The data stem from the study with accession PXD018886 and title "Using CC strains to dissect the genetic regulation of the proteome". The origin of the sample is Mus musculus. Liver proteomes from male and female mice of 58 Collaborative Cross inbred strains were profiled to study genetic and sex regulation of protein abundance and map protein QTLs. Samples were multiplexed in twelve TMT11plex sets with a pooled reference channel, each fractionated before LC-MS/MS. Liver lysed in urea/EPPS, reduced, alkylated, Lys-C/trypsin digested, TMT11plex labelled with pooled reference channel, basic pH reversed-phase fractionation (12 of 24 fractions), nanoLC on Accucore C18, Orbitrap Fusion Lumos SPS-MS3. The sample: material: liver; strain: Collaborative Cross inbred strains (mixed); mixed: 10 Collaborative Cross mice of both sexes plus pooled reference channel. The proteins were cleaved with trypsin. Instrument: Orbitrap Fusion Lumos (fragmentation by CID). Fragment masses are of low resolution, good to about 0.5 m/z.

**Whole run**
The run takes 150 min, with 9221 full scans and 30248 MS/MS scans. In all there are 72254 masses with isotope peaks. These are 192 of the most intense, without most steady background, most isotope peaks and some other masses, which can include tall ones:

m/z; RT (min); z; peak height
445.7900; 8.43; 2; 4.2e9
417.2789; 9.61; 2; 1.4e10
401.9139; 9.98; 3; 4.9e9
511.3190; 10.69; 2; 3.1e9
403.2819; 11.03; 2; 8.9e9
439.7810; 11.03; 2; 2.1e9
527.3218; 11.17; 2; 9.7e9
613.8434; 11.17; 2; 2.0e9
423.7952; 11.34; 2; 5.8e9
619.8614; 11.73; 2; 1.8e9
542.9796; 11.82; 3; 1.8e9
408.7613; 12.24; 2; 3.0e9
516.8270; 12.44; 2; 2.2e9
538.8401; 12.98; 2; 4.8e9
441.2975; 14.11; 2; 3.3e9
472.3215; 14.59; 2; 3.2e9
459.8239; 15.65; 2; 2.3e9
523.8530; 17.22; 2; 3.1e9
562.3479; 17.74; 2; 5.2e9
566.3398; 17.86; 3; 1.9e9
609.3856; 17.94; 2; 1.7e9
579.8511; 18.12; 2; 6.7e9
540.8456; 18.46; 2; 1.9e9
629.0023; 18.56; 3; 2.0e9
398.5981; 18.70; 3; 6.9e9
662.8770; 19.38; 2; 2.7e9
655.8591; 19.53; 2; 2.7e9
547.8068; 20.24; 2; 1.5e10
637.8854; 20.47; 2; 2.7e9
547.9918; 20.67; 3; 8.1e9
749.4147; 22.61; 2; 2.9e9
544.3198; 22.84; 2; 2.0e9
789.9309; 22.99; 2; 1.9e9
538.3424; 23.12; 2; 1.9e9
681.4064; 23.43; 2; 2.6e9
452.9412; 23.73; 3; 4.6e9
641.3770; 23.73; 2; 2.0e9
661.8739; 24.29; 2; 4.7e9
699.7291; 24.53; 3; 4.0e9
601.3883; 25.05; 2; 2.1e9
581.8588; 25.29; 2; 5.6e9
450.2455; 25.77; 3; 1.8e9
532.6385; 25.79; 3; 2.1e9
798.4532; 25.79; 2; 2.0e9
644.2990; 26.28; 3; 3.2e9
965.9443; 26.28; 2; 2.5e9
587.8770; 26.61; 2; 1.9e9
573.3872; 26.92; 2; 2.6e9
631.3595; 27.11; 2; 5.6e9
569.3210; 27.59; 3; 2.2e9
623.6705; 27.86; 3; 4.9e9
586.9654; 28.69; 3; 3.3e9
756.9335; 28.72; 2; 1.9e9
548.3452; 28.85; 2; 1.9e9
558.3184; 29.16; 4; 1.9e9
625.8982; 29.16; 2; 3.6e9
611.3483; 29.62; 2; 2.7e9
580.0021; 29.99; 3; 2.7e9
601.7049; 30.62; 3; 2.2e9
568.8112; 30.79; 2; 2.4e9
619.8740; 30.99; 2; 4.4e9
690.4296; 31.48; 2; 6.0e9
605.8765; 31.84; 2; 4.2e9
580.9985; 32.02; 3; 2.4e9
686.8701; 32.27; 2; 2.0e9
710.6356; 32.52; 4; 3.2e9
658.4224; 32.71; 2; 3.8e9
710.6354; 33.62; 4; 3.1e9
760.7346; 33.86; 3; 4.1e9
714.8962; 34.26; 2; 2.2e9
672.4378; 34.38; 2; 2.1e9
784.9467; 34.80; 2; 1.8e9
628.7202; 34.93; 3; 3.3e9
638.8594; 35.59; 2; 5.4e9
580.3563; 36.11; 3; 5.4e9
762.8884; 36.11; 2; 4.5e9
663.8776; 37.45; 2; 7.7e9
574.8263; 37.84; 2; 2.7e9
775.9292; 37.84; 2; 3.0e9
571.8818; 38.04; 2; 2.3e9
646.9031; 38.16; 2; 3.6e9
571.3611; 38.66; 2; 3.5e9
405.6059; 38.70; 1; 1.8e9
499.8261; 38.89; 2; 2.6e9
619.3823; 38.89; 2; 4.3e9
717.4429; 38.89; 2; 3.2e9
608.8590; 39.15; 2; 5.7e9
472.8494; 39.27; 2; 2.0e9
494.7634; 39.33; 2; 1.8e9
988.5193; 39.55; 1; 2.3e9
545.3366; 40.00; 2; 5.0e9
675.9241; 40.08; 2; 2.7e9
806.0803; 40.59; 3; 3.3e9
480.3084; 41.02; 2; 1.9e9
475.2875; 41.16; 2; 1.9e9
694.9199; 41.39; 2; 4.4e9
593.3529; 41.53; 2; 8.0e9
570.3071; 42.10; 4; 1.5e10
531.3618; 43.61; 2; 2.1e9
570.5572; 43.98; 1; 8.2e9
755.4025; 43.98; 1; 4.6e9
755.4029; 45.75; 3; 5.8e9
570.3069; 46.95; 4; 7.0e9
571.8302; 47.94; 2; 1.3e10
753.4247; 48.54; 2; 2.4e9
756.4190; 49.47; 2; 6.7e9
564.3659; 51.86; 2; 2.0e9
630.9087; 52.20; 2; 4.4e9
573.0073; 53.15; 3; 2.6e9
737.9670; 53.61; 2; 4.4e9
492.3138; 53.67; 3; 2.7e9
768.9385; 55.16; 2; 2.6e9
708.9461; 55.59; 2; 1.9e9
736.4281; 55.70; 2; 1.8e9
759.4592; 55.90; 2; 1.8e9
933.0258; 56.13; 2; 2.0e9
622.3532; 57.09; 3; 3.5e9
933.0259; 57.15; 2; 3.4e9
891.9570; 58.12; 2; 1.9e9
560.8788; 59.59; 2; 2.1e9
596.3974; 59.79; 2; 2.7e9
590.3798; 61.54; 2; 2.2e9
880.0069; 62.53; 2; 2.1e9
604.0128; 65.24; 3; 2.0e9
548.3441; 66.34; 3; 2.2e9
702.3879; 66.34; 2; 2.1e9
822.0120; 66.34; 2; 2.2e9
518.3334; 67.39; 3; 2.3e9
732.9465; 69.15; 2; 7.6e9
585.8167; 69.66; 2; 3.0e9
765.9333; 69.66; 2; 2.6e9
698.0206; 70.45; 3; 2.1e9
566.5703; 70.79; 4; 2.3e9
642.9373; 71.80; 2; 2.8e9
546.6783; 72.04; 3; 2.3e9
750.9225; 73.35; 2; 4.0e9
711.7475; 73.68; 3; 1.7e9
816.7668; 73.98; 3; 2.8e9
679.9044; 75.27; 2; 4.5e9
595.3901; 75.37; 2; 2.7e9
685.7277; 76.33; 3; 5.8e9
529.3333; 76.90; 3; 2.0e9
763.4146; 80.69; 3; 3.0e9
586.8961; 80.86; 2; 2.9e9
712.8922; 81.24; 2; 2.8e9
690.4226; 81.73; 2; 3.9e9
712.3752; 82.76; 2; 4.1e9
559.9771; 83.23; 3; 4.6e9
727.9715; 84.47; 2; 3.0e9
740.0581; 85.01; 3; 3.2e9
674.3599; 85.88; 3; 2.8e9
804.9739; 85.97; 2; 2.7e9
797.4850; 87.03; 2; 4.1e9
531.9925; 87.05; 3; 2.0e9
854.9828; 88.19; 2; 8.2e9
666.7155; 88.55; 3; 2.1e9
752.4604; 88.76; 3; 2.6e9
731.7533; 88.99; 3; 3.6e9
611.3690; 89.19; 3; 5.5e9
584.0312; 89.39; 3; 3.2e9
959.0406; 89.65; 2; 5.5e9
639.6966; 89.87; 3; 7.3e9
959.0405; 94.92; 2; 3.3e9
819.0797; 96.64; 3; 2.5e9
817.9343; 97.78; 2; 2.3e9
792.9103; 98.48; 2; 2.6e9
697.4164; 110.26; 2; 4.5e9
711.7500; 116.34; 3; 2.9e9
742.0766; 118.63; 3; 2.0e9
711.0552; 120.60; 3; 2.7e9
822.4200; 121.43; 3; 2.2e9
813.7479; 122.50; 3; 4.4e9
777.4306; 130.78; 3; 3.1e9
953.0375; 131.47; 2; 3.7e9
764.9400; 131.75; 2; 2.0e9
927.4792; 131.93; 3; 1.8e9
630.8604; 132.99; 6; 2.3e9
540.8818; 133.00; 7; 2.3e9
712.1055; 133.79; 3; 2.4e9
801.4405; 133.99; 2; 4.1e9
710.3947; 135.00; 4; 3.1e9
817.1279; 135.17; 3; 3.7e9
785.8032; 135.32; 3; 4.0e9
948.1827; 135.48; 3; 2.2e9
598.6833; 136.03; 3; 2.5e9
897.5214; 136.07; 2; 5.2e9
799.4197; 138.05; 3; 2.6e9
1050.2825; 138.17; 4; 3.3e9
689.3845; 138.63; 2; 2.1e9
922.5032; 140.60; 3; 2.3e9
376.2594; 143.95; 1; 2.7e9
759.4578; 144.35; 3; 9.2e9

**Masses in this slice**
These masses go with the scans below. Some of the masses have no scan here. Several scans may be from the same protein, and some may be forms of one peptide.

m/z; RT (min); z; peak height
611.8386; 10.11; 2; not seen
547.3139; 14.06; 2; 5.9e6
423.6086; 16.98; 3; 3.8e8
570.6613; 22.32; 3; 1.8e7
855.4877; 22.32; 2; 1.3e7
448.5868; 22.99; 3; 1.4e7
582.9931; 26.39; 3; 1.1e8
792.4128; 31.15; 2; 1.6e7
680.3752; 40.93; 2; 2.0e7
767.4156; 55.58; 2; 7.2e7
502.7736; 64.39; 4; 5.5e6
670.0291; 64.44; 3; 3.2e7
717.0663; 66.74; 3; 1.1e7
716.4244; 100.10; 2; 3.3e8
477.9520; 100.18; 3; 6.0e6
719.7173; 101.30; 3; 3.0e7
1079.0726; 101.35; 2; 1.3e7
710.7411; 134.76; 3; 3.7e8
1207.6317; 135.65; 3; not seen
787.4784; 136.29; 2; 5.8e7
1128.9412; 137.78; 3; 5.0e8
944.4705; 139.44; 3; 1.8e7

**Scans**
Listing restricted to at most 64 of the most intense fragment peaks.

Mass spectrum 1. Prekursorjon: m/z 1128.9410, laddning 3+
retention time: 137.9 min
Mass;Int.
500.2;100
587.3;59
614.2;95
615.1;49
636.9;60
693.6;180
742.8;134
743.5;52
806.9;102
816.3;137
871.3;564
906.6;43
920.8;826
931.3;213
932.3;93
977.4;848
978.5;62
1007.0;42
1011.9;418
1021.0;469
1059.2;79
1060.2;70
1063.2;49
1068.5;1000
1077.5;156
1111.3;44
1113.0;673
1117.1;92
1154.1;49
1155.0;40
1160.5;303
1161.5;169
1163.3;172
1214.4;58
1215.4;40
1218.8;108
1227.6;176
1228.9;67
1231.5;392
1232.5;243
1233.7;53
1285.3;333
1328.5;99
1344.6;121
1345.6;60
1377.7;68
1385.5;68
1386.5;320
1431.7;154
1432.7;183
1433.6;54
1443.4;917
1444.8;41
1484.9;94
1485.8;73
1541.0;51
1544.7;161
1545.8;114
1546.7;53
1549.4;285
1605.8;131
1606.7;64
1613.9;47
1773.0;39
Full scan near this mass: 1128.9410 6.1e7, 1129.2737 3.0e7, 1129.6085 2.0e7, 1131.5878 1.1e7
Explained peaks:
500.2,y4
614.2,y5 +N
816.3,y7 +SD
931.3,y8 +D
1160.5,y10 +TQ
1231.5,y11 +A
1344.6,y12 +L
1431.7,y13 +S
1544.7,y14 +L
1773.0,y16 +Q(deam)V
587.3,b1 +(tmt)-K(tmt)
636.9,b7²⁺
693.6,b8²⁺ +L
1484.9,b9 +V
742.8,b9²⁺
806.9,b10²⁺ +Q
920.8,b12²⁺ +Q(deam)V
977.4,b13²⁺ +L
1021.0,b14²⁺ +S
1077.5,b15²⁺ +L
1113.0,b16²⁺ +A
1285.3,b19²⁺ +TQD
1328.5,b20²⁺ +S
1386.5,b21²⁺ +D
1443.4,b22²⁺ +N
1549.4,b24²⁺ +PD
1605.8,b25²⁺ +L
1218.8,b18-H2O²⁺
615.1,y5 M+1
932.3,y8 M+1
1161.5,y10 M+1
1232.5,y11 M+1
1345.6,y12 M+1
1485.8,b9 M+1
1545.8,y14 M+1
Best candidate: (tmt)-K(tmt)PTETQELVQQ(deam)VLSLATQDSDNPDLR
Conf.: fair, 65%
Alternatives: (tmt)-K(tmt)PTETQELVQ(deam)QVLSLATQDSDNPDLR [speculative, 25%]
From: AP-1 complex subunit beta-1 (Ap1b1, O35643)

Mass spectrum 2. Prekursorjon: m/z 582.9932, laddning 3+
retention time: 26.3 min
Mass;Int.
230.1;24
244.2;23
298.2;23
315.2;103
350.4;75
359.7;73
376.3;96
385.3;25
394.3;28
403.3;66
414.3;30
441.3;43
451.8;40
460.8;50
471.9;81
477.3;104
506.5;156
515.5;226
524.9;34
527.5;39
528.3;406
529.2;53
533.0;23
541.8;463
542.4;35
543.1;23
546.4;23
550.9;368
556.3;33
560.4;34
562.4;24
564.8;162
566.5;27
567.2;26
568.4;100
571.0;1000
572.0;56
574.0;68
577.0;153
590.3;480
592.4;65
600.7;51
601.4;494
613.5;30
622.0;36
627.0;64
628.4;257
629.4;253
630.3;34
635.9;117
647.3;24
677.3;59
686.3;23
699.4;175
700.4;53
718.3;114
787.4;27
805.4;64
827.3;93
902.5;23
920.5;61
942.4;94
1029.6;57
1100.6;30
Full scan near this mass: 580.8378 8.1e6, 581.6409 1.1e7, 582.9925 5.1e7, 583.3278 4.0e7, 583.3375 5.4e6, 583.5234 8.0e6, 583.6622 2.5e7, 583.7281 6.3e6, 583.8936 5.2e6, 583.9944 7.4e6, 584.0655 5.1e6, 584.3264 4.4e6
Explained peaks:
376.3,y1 +K(tmt)
477.3,y2 +T
647.3,y4 +T(-h2o)S
718.3,y5 +A
805.4,y6 +S
403.3,y6²⁺
920.5,y7 +D
460.8,y7²⁺
524.9,y8²⁺ +Q
560.4,y9²⁺ +A
628.4,b4
699.4,b5 +A
827.3,b6 +Q
414.3,b6²⁺
942.4,b7 +D
471.9,b7²⁺
1029.6,b8 +S
1100.6,b9 +A
550.9,b9²⁺
592.4,b10²⁺ +T(-h2o)
635.9,b11²⁺ +S
546.4,y3-H2O
506.5,b8-H2O²⁺
541.8,b9-H2O²⁺
515.5,b8²⁺ or b3
577.0,parent-H2O³⁺
Best candidate: (tmt)-DLGLAQDSAT(-h2o)STK(tmt)
Conf.: tentative, 40%
Alternatives: (tmt)-DLGLAQDSATS(-h2o)TK(tmt) [speculative, 35%]; (tmt)-DLGLAQDSATST(-h2o)K(tmt) [speculative, 10%]
From: 3-hydroxyisobutyrate dehydrogenase, mitochondrial (Hibadh, Q99L13)

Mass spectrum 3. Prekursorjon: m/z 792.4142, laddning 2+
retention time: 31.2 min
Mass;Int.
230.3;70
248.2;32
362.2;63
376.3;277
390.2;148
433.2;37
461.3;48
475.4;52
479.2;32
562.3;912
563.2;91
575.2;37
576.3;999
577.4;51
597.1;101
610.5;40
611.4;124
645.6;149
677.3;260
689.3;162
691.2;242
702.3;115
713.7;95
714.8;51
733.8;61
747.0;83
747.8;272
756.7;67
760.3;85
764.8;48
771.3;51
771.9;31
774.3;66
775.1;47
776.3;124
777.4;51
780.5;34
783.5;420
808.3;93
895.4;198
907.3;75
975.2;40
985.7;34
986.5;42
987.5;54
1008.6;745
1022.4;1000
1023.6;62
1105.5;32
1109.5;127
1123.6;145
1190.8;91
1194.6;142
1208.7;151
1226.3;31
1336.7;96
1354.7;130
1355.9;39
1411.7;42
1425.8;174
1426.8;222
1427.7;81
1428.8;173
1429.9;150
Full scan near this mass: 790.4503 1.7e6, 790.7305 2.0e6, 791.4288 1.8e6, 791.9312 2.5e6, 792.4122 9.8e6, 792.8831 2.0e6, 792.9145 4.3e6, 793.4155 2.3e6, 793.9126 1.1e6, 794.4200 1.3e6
Explained peaks:
376.3,y1 +K(tmt)
475.4,y2 +V
562.3,y3 +S
677.3,y4 +D
808.3,y5 +M
895.4,y6 +S
1008.6,y7 +L
1123.6,y8 +D
1194.6,y9 +A
390.2,b1 +(tmt)-C(cam)
461.3,b2 +A
576.3,b3 +D
689.3,b4 +L
776.3,b5 +S
907.3,b6 +M
1022.4,b7 +D
1109.5,b8 +S
1208.7,b9 +V
1105.5,y8-H2O
362.2,a1
433.2,a2
783.5,parent-H2O²⁺
563.2,y3 M+1
577.4,b3 M+1
777.4,b5 M+1
1023.6,b7 M+1
Best candidate: (tmt)-C(cam)ADLSMDSVK(tmt)
Conf.: firm, 99%
From: Aftiphilin (Aftph, Q80WT5)

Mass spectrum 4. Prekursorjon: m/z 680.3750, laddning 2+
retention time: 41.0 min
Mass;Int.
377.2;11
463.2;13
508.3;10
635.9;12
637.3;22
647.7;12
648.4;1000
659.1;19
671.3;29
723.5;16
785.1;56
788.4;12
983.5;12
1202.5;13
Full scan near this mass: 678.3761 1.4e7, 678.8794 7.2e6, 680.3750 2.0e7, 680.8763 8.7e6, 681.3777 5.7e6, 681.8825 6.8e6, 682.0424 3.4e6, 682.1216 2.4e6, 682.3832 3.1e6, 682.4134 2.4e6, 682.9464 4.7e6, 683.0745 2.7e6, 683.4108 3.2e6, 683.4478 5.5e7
Explained peaks:
463.2,y2 +SK(tmt)
377.2,b1 +(tmt)-F
508.3,b2 +M
637.3,b3 +E
671.3,parent-H2O²⁺
Best candidate: (tmt)-FMEM(ox)LSK(tmt)
Conf.: good, 90%
From: AP-1 complex subunit beta-1 (Ap1b1, O35643)

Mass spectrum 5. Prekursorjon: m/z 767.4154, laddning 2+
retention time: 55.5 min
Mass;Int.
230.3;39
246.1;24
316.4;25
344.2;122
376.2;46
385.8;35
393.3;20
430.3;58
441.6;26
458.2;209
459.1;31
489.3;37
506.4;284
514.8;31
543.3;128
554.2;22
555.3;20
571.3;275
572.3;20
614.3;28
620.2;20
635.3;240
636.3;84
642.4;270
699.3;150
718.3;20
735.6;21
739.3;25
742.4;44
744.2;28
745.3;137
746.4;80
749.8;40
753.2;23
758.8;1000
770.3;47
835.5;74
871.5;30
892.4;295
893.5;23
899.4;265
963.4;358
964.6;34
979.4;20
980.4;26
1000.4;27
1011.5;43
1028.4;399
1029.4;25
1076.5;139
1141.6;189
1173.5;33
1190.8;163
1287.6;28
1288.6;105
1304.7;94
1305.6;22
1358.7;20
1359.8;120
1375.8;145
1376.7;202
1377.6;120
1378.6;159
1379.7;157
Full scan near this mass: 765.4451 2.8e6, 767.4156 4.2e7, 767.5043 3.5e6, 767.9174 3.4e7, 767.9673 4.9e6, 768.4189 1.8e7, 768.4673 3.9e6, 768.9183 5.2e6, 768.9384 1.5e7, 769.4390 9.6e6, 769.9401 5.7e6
Explained peaks:
246.1,y2 +AR
393.3,y3 +F
506.4,y4 +L
635.3,y5 +E
835.5,y7 +AE
892.4,y8 +G
963.4,y9 +A
1076.5,y10 +L
344.2,b1 +(tmt)-N
458.2,b2 +N
571.3,b3 +L
642.4,b4 +A
699.3,b5 +G
770.3,b6 +A
899.4,b7 +E
1028.4,b8 +E
1141.6,b9 +L
1288.6,b10 +F
1359.8,b11 +A
376.2,y3-NH3
489.3,y4-NH3
1173.5,y11-NH3
554.2,b3-NH3
1011.5,b8-NH3
430.3,a2
543.3,a3
614.3,a4
742.4,a6
871.5,a7
1000.4,a8
758.8,parent-H2O²⁺
459.1,b2 M+1
572.3,b3 M+1
636.3,y5 M+1
893.5,y8 M+1
964.6,y9 M+1
1029.4,b8 M+1
Best candidate: (tmt)-NNLAGAEELFAR
Conf.: firm, 99%
From: Clathrin heavy chain 1 (Cltc, Q68FD5)

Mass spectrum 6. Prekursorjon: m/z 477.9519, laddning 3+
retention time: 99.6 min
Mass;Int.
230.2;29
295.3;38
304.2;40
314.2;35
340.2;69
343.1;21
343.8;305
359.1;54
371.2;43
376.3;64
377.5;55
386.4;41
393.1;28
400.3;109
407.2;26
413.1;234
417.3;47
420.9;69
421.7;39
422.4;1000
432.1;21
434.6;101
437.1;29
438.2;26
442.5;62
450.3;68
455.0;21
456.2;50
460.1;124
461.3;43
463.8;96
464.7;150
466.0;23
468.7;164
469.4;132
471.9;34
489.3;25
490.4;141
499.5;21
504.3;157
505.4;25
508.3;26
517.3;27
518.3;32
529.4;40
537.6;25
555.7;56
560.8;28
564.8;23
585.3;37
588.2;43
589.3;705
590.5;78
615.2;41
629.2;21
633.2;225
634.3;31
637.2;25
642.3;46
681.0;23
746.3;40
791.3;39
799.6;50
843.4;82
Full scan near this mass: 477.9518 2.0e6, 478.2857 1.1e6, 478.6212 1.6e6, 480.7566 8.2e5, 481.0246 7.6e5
Explained peaks:
304.2,y2 +ER
417.3,y3 +I
504.3,y4 +S
633.2,y5 +E
746.3,y6 +I
843.4,y7 +P
422.4,y7²⁺
490.4,b2 +(tmt)-FL
589.3,b3 +V
343.8,b4²⁺ +P
799.6,b5 +I
400.3,b5²⁺
464.7,b6²⁺ +E
413.1,y7-H2O²⁺
505.4,y4 M+1
590.5,b3 M+1
634.3,y5 M+1
Best candidate: (tmt)-FLVPIESIER
Conf.: firm, 99%
From: Endonuclease G, mitochondrial (Endog, O08600)

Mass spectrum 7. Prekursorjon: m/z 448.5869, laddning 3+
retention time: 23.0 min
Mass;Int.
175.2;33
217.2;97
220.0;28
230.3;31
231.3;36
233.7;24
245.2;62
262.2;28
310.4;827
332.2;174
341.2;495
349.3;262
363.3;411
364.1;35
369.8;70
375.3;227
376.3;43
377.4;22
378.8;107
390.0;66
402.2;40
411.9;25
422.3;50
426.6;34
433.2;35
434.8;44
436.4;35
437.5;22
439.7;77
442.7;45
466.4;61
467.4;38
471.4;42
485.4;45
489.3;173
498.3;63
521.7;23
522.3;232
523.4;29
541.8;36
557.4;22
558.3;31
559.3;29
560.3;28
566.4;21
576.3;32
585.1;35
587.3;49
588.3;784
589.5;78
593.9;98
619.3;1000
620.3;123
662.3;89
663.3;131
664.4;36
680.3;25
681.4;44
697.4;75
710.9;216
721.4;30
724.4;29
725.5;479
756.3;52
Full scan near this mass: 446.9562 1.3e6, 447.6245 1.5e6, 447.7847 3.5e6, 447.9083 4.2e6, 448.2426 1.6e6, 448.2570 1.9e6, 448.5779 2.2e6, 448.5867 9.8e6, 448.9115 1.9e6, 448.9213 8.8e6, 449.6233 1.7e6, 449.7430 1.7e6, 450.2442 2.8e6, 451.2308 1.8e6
Explained peaks:
175.2,y1 +R
262.2,y2 +S
375.3,y3 +L
522.3,y4 +F
619.3,y5 +P
310.4,y5²⁺
378.8,y6²⁺ +H
489.3,b2 +(tmt)-C(cam)V
588.3,b3 +V
725.5,b4 +H
363.3,b4²⁺
541.8,b7²⁺ +PFL
376.3,y3 M+1
523.4,y4 M+1
589.5,b3 M+1
620.3,y5 M+1
Best candidate: (tmt)-C(cam)VVHPFLSR
Conf.: firm, 99%
From: Valine--tRNA ligase (Vars1, Q9Z1Q9)

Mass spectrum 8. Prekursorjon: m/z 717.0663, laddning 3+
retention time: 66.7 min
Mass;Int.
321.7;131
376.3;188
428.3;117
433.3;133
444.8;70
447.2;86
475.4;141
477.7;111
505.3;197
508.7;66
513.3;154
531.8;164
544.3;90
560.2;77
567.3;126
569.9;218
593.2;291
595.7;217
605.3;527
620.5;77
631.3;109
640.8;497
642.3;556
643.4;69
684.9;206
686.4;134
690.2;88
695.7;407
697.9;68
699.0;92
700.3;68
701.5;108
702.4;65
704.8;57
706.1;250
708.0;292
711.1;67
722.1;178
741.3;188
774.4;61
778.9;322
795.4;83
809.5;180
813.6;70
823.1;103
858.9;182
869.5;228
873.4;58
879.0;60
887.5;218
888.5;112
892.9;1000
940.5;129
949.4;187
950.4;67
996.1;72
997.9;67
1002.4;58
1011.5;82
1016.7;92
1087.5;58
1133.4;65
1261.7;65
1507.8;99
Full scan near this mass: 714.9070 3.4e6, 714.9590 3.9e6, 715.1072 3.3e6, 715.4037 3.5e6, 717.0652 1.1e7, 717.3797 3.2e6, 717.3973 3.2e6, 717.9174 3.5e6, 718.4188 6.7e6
Explained peaks:
376.3,y1 +K(tmt)
505.3,y2 +E
642.3,y3 +H
321.7,y3²⁺
741.3,y4 +V
444.8,y5²⁺ +F
1016.7,y7 +GA
508.7,y7²⁺
1087.5,y8 +A
544.3,y8²⁺
722.1,y13²⁺
949.4,b8
475.4,b8²⁺
531.8,b9²⁺ +L
1133.4,b10 +A
567.3,b10²⁺
595.7,b11²⁺ +G
1261.7,b12 +A
631.3,b12²⁺
704.8,b13²⁺ +F
1507.8,b14 +V
823.1,b15²⁺ +H
887.5,b16²⁺ +E
813.6,y15-H2O²⁺
690.2,b4-NH3
695.7,b13-H2O²⁺
711.1,parent-H2O³⁺
643.4,y3 M+1
950.4,b8 M+1
Best candidate: (tmt)-YLNSGAGGLAGAFVHEK(tmt)
Conf.: firm, 98%
From: Kynureninase (Kynu, Q9CXF0)

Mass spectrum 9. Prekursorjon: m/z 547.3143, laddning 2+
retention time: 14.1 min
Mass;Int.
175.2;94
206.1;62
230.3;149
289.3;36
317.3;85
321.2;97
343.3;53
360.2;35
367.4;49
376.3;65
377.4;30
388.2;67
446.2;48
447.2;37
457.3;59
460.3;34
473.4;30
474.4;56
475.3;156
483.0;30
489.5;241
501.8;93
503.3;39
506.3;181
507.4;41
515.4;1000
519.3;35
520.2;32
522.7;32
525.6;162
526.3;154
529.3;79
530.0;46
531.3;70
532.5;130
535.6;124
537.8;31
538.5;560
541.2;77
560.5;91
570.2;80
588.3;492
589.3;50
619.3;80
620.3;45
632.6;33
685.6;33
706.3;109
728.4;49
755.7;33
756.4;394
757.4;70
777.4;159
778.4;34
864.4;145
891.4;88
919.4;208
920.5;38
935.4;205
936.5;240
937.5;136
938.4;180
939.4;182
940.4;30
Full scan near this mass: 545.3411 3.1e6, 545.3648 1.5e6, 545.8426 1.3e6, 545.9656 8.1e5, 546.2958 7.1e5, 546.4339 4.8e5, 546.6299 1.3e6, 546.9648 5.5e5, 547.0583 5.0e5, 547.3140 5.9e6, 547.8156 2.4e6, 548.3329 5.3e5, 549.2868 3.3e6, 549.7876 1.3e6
Explained peaks:
175.2,y1 +R
506.3,y4 +PAY
619.3,y5 +L
706.3,y6 +S
777.4,y7 +A
317.3,b1 +(tmt)-S
388.2,b2 +A
475.3,b3 +S
588.3,b4 +L
756.4,b6 +PA
919.4,b7 +Y
321.2,y2-NH3
457.3,b3-H2O
570.2,b4-H2O
289.3,a1
360.2,a2
728.4,a6
538.5,parent-H2O²⁺
507.4,y4 M+1
589.3,b4 M+1
757.4,b6 M+1
778.4,y7 M+1
920.5,b7 M+1
Best candidate: (tmt)-SASLPAYR
Conf.: firm, 99%
From: Actin-binding LIM protein 3 (Ablim3, Q69ZX8)

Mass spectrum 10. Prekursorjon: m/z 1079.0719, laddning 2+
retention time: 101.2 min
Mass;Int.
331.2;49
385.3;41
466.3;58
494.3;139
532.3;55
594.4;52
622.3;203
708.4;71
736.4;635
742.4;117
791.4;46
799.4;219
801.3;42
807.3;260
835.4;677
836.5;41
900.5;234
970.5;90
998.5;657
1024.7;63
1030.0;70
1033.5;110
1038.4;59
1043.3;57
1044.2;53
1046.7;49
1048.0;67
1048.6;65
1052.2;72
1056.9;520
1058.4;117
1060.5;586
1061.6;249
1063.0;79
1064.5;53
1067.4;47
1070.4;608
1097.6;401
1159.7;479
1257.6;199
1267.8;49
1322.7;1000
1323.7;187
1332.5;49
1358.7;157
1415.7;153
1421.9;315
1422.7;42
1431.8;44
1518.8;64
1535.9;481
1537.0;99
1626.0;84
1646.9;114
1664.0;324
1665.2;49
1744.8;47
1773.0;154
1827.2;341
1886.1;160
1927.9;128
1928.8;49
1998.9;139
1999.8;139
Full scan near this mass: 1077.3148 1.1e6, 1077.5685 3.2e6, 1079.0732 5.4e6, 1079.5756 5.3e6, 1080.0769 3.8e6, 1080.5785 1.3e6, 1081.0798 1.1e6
Explained peaks:
385.3,y3 +LPR
532.3,y4 +F
742.4,y6 +PL
799.4,y7 +G
900.5,y8 +T
1060.5,y9 +C(cam)
1159.7,y10 +V
1322.7,y11 +Y
1421.9,y12 +V
1535.9,y13 +N
1664.0,y14 +Q
1827.2,y15 +Y
331.2,b1 +(tmt)-T
494.3,b2 +Y
622.3,b3 +Q
736.4,b4 +N
835.4,b5 +V
998.5,b6 +Y
1097.6,b7 +V
1257.6,b8 +C(cam)
1358.7,b9 +T
1415.7,b10 +G
1626.0,b12 +PL
1773.0,b13 +F
1886.1,b14 +L
1518.8,y13-NH3
1646.9,y14-NH3
466.3,a2
594.4,a3
708.4,a4
807.3,a5
970.5,a6
1744.8,a13
1070.4,parent-H2O²⁺
836.5,b5 M+1
1061.6,y9 M+1
1323.7,y11 M+1
1422.7,y12 M+1
1537.0,y13 M+1
Best candidate: (tmt)-TYQNVYVC(cam)TGPLFLPR
Conf.: firm, 99%
From: Endonuclease G, mitochondrial (Endog, O08600)

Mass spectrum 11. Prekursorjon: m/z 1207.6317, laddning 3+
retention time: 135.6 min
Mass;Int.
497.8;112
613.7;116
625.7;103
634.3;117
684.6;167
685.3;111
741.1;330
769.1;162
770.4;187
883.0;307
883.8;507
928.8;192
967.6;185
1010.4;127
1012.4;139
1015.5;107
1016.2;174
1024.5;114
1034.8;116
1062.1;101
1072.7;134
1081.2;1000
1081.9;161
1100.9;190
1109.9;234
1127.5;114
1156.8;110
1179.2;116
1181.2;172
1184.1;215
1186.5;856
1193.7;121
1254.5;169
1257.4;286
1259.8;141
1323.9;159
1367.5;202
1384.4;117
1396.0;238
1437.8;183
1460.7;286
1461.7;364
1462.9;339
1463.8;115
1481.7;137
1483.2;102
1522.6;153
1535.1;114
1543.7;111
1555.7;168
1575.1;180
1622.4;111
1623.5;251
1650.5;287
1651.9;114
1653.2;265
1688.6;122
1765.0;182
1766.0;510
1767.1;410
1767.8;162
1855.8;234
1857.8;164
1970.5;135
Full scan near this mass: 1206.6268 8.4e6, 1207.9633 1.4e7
Explained peaks:
1460.7,y11
1855.8,y15
928.8,y15²⁺
1127.5,y19²⁺
634.3,b3 +(tmt)-FQE
1012.4,b6 +HLQ
1367.5,b9 +LQN
684.6,b9²⁺
741.1,b10²⁺ +L
1766.0,b13 +GIN(deam)
883.8,b13²⁺
967.6,b15²⁺ +PA
1024.5,b16²⁺ +N
1081.2,b17²⁺ +I
1109.9,b18²⁺ +G
1384.4,b23²⁺
1522.6,b25²⁺ +M(ox)E
1623.5,b27²⁺ +SD
1555.7,y12-H2O
1062.1,y18-H2O²⁺
1015.5,b16-H2O²⁺
1767.1,b13 M+1
Best candidate: (tmt)-FQEHLQLQNLGIN(deam)PANIGFSTLTM(ox)ESDK(tmt)
Conf.: tentative, 45%
Alternatives: (tmt)-FQEHLQLQ(deam)NLGINPANIGFSTLTM(ox)ESDK(tmt) [speculative, 15%]; (tmt)-FQEHLQLQN(deam)LGINPANIGFSTLTM(ox)ESDK(tmt) [speculative, 10%]; (tmt)-FQEHLQLQNLGINPAN(deam)IGFSTLTM(ox)ESDK(tmt) [speculative, 10%]; other [speculative, 20%]
From: Clathrin heavy chain 1 (Cltc, Q68FD5)

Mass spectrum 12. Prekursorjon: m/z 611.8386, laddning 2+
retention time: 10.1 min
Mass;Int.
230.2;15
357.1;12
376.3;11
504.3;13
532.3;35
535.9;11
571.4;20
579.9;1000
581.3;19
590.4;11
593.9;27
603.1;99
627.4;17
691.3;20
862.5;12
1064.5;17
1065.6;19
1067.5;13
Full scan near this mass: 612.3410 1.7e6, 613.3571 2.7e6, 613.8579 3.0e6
Explained peaks:
376.3,y1 +K(tmt)
532.3,b3 +(tmt)-MGN
504.3,a3
603.1,parent-H2O²⁺
Best candidate: (tmt)-MGNPM(ox)AK(tmt)
Conf.: fair, 80%
Alternatives: other [speculative, 20%]
From: 3-hydroxyisobutyrate dehydrogenase, mitochondrial (Hibadh, Q99L13), if the peptide is right

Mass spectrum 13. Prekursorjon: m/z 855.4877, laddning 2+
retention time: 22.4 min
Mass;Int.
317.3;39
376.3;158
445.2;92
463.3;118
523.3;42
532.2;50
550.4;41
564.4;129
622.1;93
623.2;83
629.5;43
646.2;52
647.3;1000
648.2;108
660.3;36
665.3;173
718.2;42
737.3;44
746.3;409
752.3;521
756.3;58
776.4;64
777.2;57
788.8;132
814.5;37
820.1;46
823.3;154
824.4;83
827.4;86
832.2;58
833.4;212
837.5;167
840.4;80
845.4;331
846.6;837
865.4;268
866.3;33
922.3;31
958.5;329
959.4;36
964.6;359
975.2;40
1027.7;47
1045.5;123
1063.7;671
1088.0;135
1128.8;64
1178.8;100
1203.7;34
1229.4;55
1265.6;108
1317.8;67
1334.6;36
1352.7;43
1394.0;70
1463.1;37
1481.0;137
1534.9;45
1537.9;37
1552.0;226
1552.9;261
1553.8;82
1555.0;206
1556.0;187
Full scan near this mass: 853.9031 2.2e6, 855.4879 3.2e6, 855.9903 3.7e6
Explained peaks:
376.3,y1 +K(tmt)
463.3,y2 +S
564.4,y3 +T
665.3,y4 +T
752.3,y5 +S
865.4,y6 +L
964.6,y7 +V
1063.7,y8 +V
1178.8,y9 +D
1265.6,y10 +S
317.3,b1 +(tmt)-S
445.2,b2 +Q
532.2,b3 +S
647.3,b4 +D
746.3,b5 +V
845.4,b6 +V
958.5,b7 +L
1045.5,b8 +S
1334.6,b11 +TTS
827.4,b6-H2O
1027.7,b8-H2O
1229.4,b10-H2O
1317.8,b11-NH3
846.6,parent-H2O²⁺
648.2,b4 M+1
866.3,y6 M+1
959.4,b7 M+1
Best candidate: (tmt)-SQSDVVLSTTSK(tmt)
Conf.: firm, 99%
From: Aftiphilin (Aftph, Q80WT5)

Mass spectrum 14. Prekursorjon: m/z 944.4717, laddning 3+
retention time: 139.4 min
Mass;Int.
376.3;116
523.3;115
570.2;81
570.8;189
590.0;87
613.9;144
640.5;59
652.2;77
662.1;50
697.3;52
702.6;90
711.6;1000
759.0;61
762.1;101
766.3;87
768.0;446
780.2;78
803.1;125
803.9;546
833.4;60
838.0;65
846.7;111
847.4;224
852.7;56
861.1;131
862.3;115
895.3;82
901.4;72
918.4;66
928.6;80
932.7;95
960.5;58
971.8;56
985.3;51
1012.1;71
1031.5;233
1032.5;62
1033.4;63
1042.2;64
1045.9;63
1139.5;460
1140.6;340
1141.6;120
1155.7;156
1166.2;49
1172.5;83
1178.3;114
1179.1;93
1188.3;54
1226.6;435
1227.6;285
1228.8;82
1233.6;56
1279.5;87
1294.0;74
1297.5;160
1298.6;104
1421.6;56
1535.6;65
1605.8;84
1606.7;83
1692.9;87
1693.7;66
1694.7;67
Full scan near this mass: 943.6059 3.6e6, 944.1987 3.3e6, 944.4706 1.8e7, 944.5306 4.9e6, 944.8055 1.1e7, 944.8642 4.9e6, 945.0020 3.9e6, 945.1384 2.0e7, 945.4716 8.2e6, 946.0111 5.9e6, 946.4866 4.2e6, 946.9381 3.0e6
Explained peaks:
376.3,y1 +K(tmt)
523.3,y2 +F
652.2,y3 +E
766.3,y4 +N
1139.5,y7 +PFE
570.2,y7²⁺
1226.6,y8 +S
613.9,y8²⁺
1297.5,y9 +A
762.1,b4
861.1,b5 +V
918.4,b6 +G
1031.5,b7 +L
1178.3,b8 +F
1421.6,b10 +NE
711.6,b10²⁺
768.0,b11²⁺ +L
1605.8,b12 +A
803.9,b12²⁺
1692.9,b13 +S
847.4,b13²⁺
1033.4,b16²⁺ +PFE
1279.5,y9-H2O
702.6,b10-H2O²⁺
838.0,b13-H2O²⁺
833.4,a5
895.3,y5 or b14²⁺
1032.5,b7 M+1
1140.6,y7 M+1
1227.6,y8 M+1
1298.6,y9 M+1
1606.7,b12 M+1
1693.7,b13 M+1
Best candidate: (tmt)-NC(cam)EEVGLFNELASPFENEFK(tmt)
Conf.: firm, 99%
From: Cyclic AMP-dependent transcription factor ATF-2 (Atf2, P16951)

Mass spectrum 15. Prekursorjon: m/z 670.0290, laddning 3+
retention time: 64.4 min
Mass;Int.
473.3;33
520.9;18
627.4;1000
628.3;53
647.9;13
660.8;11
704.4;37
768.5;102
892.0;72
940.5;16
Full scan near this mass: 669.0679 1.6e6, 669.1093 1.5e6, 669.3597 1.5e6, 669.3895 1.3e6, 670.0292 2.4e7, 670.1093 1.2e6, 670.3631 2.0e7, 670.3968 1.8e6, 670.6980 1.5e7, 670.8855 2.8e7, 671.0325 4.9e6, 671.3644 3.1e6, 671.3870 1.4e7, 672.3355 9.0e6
Explained peaks:
473.3,y2 +PK(tmt)
892.0,y14²⁺
768.5,b15²⁺
Best candidate: GAPPSSNIEDFHGLLPK(tmt)
Conf.: good, 90%
From: Matrin-3 (Matr3, Q8K310)

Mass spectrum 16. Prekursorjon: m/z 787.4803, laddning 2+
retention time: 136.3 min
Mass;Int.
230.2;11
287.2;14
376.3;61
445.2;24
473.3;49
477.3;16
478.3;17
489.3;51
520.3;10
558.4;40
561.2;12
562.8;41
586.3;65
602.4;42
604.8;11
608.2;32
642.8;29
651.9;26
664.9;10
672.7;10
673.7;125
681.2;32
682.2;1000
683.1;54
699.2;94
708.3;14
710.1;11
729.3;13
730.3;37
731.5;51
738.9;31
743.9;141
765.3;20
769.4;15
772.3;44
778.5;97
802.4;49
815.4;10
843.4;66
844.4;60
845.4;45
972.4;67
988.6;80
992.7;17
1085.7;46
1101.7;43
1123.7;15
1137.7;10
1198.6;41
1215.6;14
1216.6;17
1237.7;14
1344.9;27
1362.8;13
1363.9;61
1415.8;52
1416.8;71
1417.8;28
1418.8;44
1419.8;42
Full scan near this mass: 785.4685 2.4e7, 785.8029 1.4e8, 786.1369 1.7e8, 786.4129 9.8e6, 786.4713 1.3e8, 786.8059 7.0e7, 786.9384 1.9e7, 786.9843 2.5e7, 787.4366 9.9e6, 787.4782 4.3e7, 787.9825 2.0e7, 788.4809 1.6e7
Explained peaks:
376.3,y1 +K(tmt)
489.3,y2 +L
602.4,y3 +I
731.5,y4 +E
802.4,y5 +A
988.6,y6 +W
1101.7,y7 +L
287.2,b1 +(tmt)-G
473.3,b2 +W
586.3,b3 +L
772.3,b4 +W
843.4,b5 +A
972.4,b6 +E
1085.7,b7 +I
1198.6,b8 +L
445.2,a2
558.4,a3
778.5,parent-H2O²⁺
Best candidate: (tmt)-GWLWAEILK(tmt)
Conf.: firm, 99%
From: THO complex subunit 6 homolog (Thoc6, Q5U4D9)

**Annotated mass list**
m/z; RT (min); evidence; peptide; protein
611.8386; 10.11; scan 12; (tmt)-MGNPM(ox)AK(tmt) (uncertain); Hibadh, if the peptide is right
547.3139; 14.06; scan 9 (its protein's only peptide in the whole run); (tmt)-SASLPAYR; Ablim3 (rests on one peptide)
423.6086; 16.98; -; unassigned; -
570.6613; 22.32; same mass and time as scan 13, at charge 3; (tmt)-SQSDVVLSTTSK(tmt); Aftph
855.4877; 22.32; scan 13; (tmt)-SQSDVVLSTTSK(tmt); Aftph
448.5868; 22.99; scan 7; (tmt)-C(cam)VVHPFLSR; Vars1
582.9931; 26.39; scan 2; (tmt)-DLGLAQDSAT(-h2o)STK(tmt) (site uncertain); Hibadh
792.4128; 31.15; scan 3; (tmt)-C(cam)ADLSMDSVK(tmt); Aftph
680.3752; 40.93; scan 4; (tmt)-FMEM(ox)LSK(tmt); Ap1b1
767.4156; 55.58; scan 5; (tmt)-NNLAGAEELFAR; Cltc
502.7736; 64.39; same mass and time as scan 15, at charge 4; GAPPSSNIEDFHGLLPK(tmt); Matr3
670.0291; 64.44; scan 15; GAPPSSNIEDFHGLLPK(tmt); Matr3
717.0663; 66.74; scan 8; (tmt)-YLNSGAGGLAGAFVHEK(tmt); Kynu
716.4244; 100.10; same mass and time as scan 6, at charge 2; (tmt)-FLVPIESIER; Endog
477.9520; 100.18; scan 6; (tmt)-FLVPIESIER; Endog
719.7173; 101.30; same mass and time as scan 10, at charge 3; (tmt)-TYQNVYVC(cam)TGPLFLPR; Endog
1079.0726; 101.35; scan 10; (tmt)-TYQNVYVC(cam)TGPLFLPR; Endog
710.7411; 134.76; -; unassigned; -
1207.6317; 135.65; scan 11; (tmt)-FQEHLQLQNLGIN(deam)PANIGFSTLTM(ox)ESDK(tmt) (site uncertain); Cltc
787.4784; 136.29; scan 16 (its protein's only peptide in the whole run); (tmt)-GWLWAEILK(tmt); Thoc6 (rests on one peptide)
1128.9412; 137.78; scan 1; (tmt)-K(tmt)PTETQELVQQ(deam)VLSLATQDSDNPDLR (site uncertain); Ap1b1
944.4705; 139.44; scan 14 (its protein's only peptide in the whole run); (tmt)-NC(cam)EEVGLFNELASPFENEFK(tmt); Atf2 (rests on one peptide)

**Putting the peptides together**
- Scans 1 and 4: 2 peptides of AP-1 complex subunit beta-1 (Ap1b1, O35643). These scans cover residues 266-272 and 495-520 of its 943 residues.
- Scans 3 and 13: 2 peptides of Aftiphilin (Aftph, Q80WT5). These scans cover residues 102-113 and 364-373 of its 931 residues.
- Scans 5 and 11: 2 peptides of Clathrin heavy chain 1 (Cltc, Q68FD5). These scans cover residues 9-36 and 355-366 of its 1675 residues.
- Scans 6 and 10: 2 peptides of Endonuclease G, mitochondrial (Endog, O08600). These scans cover residues 186-201 and 260-269 of its 294 residues.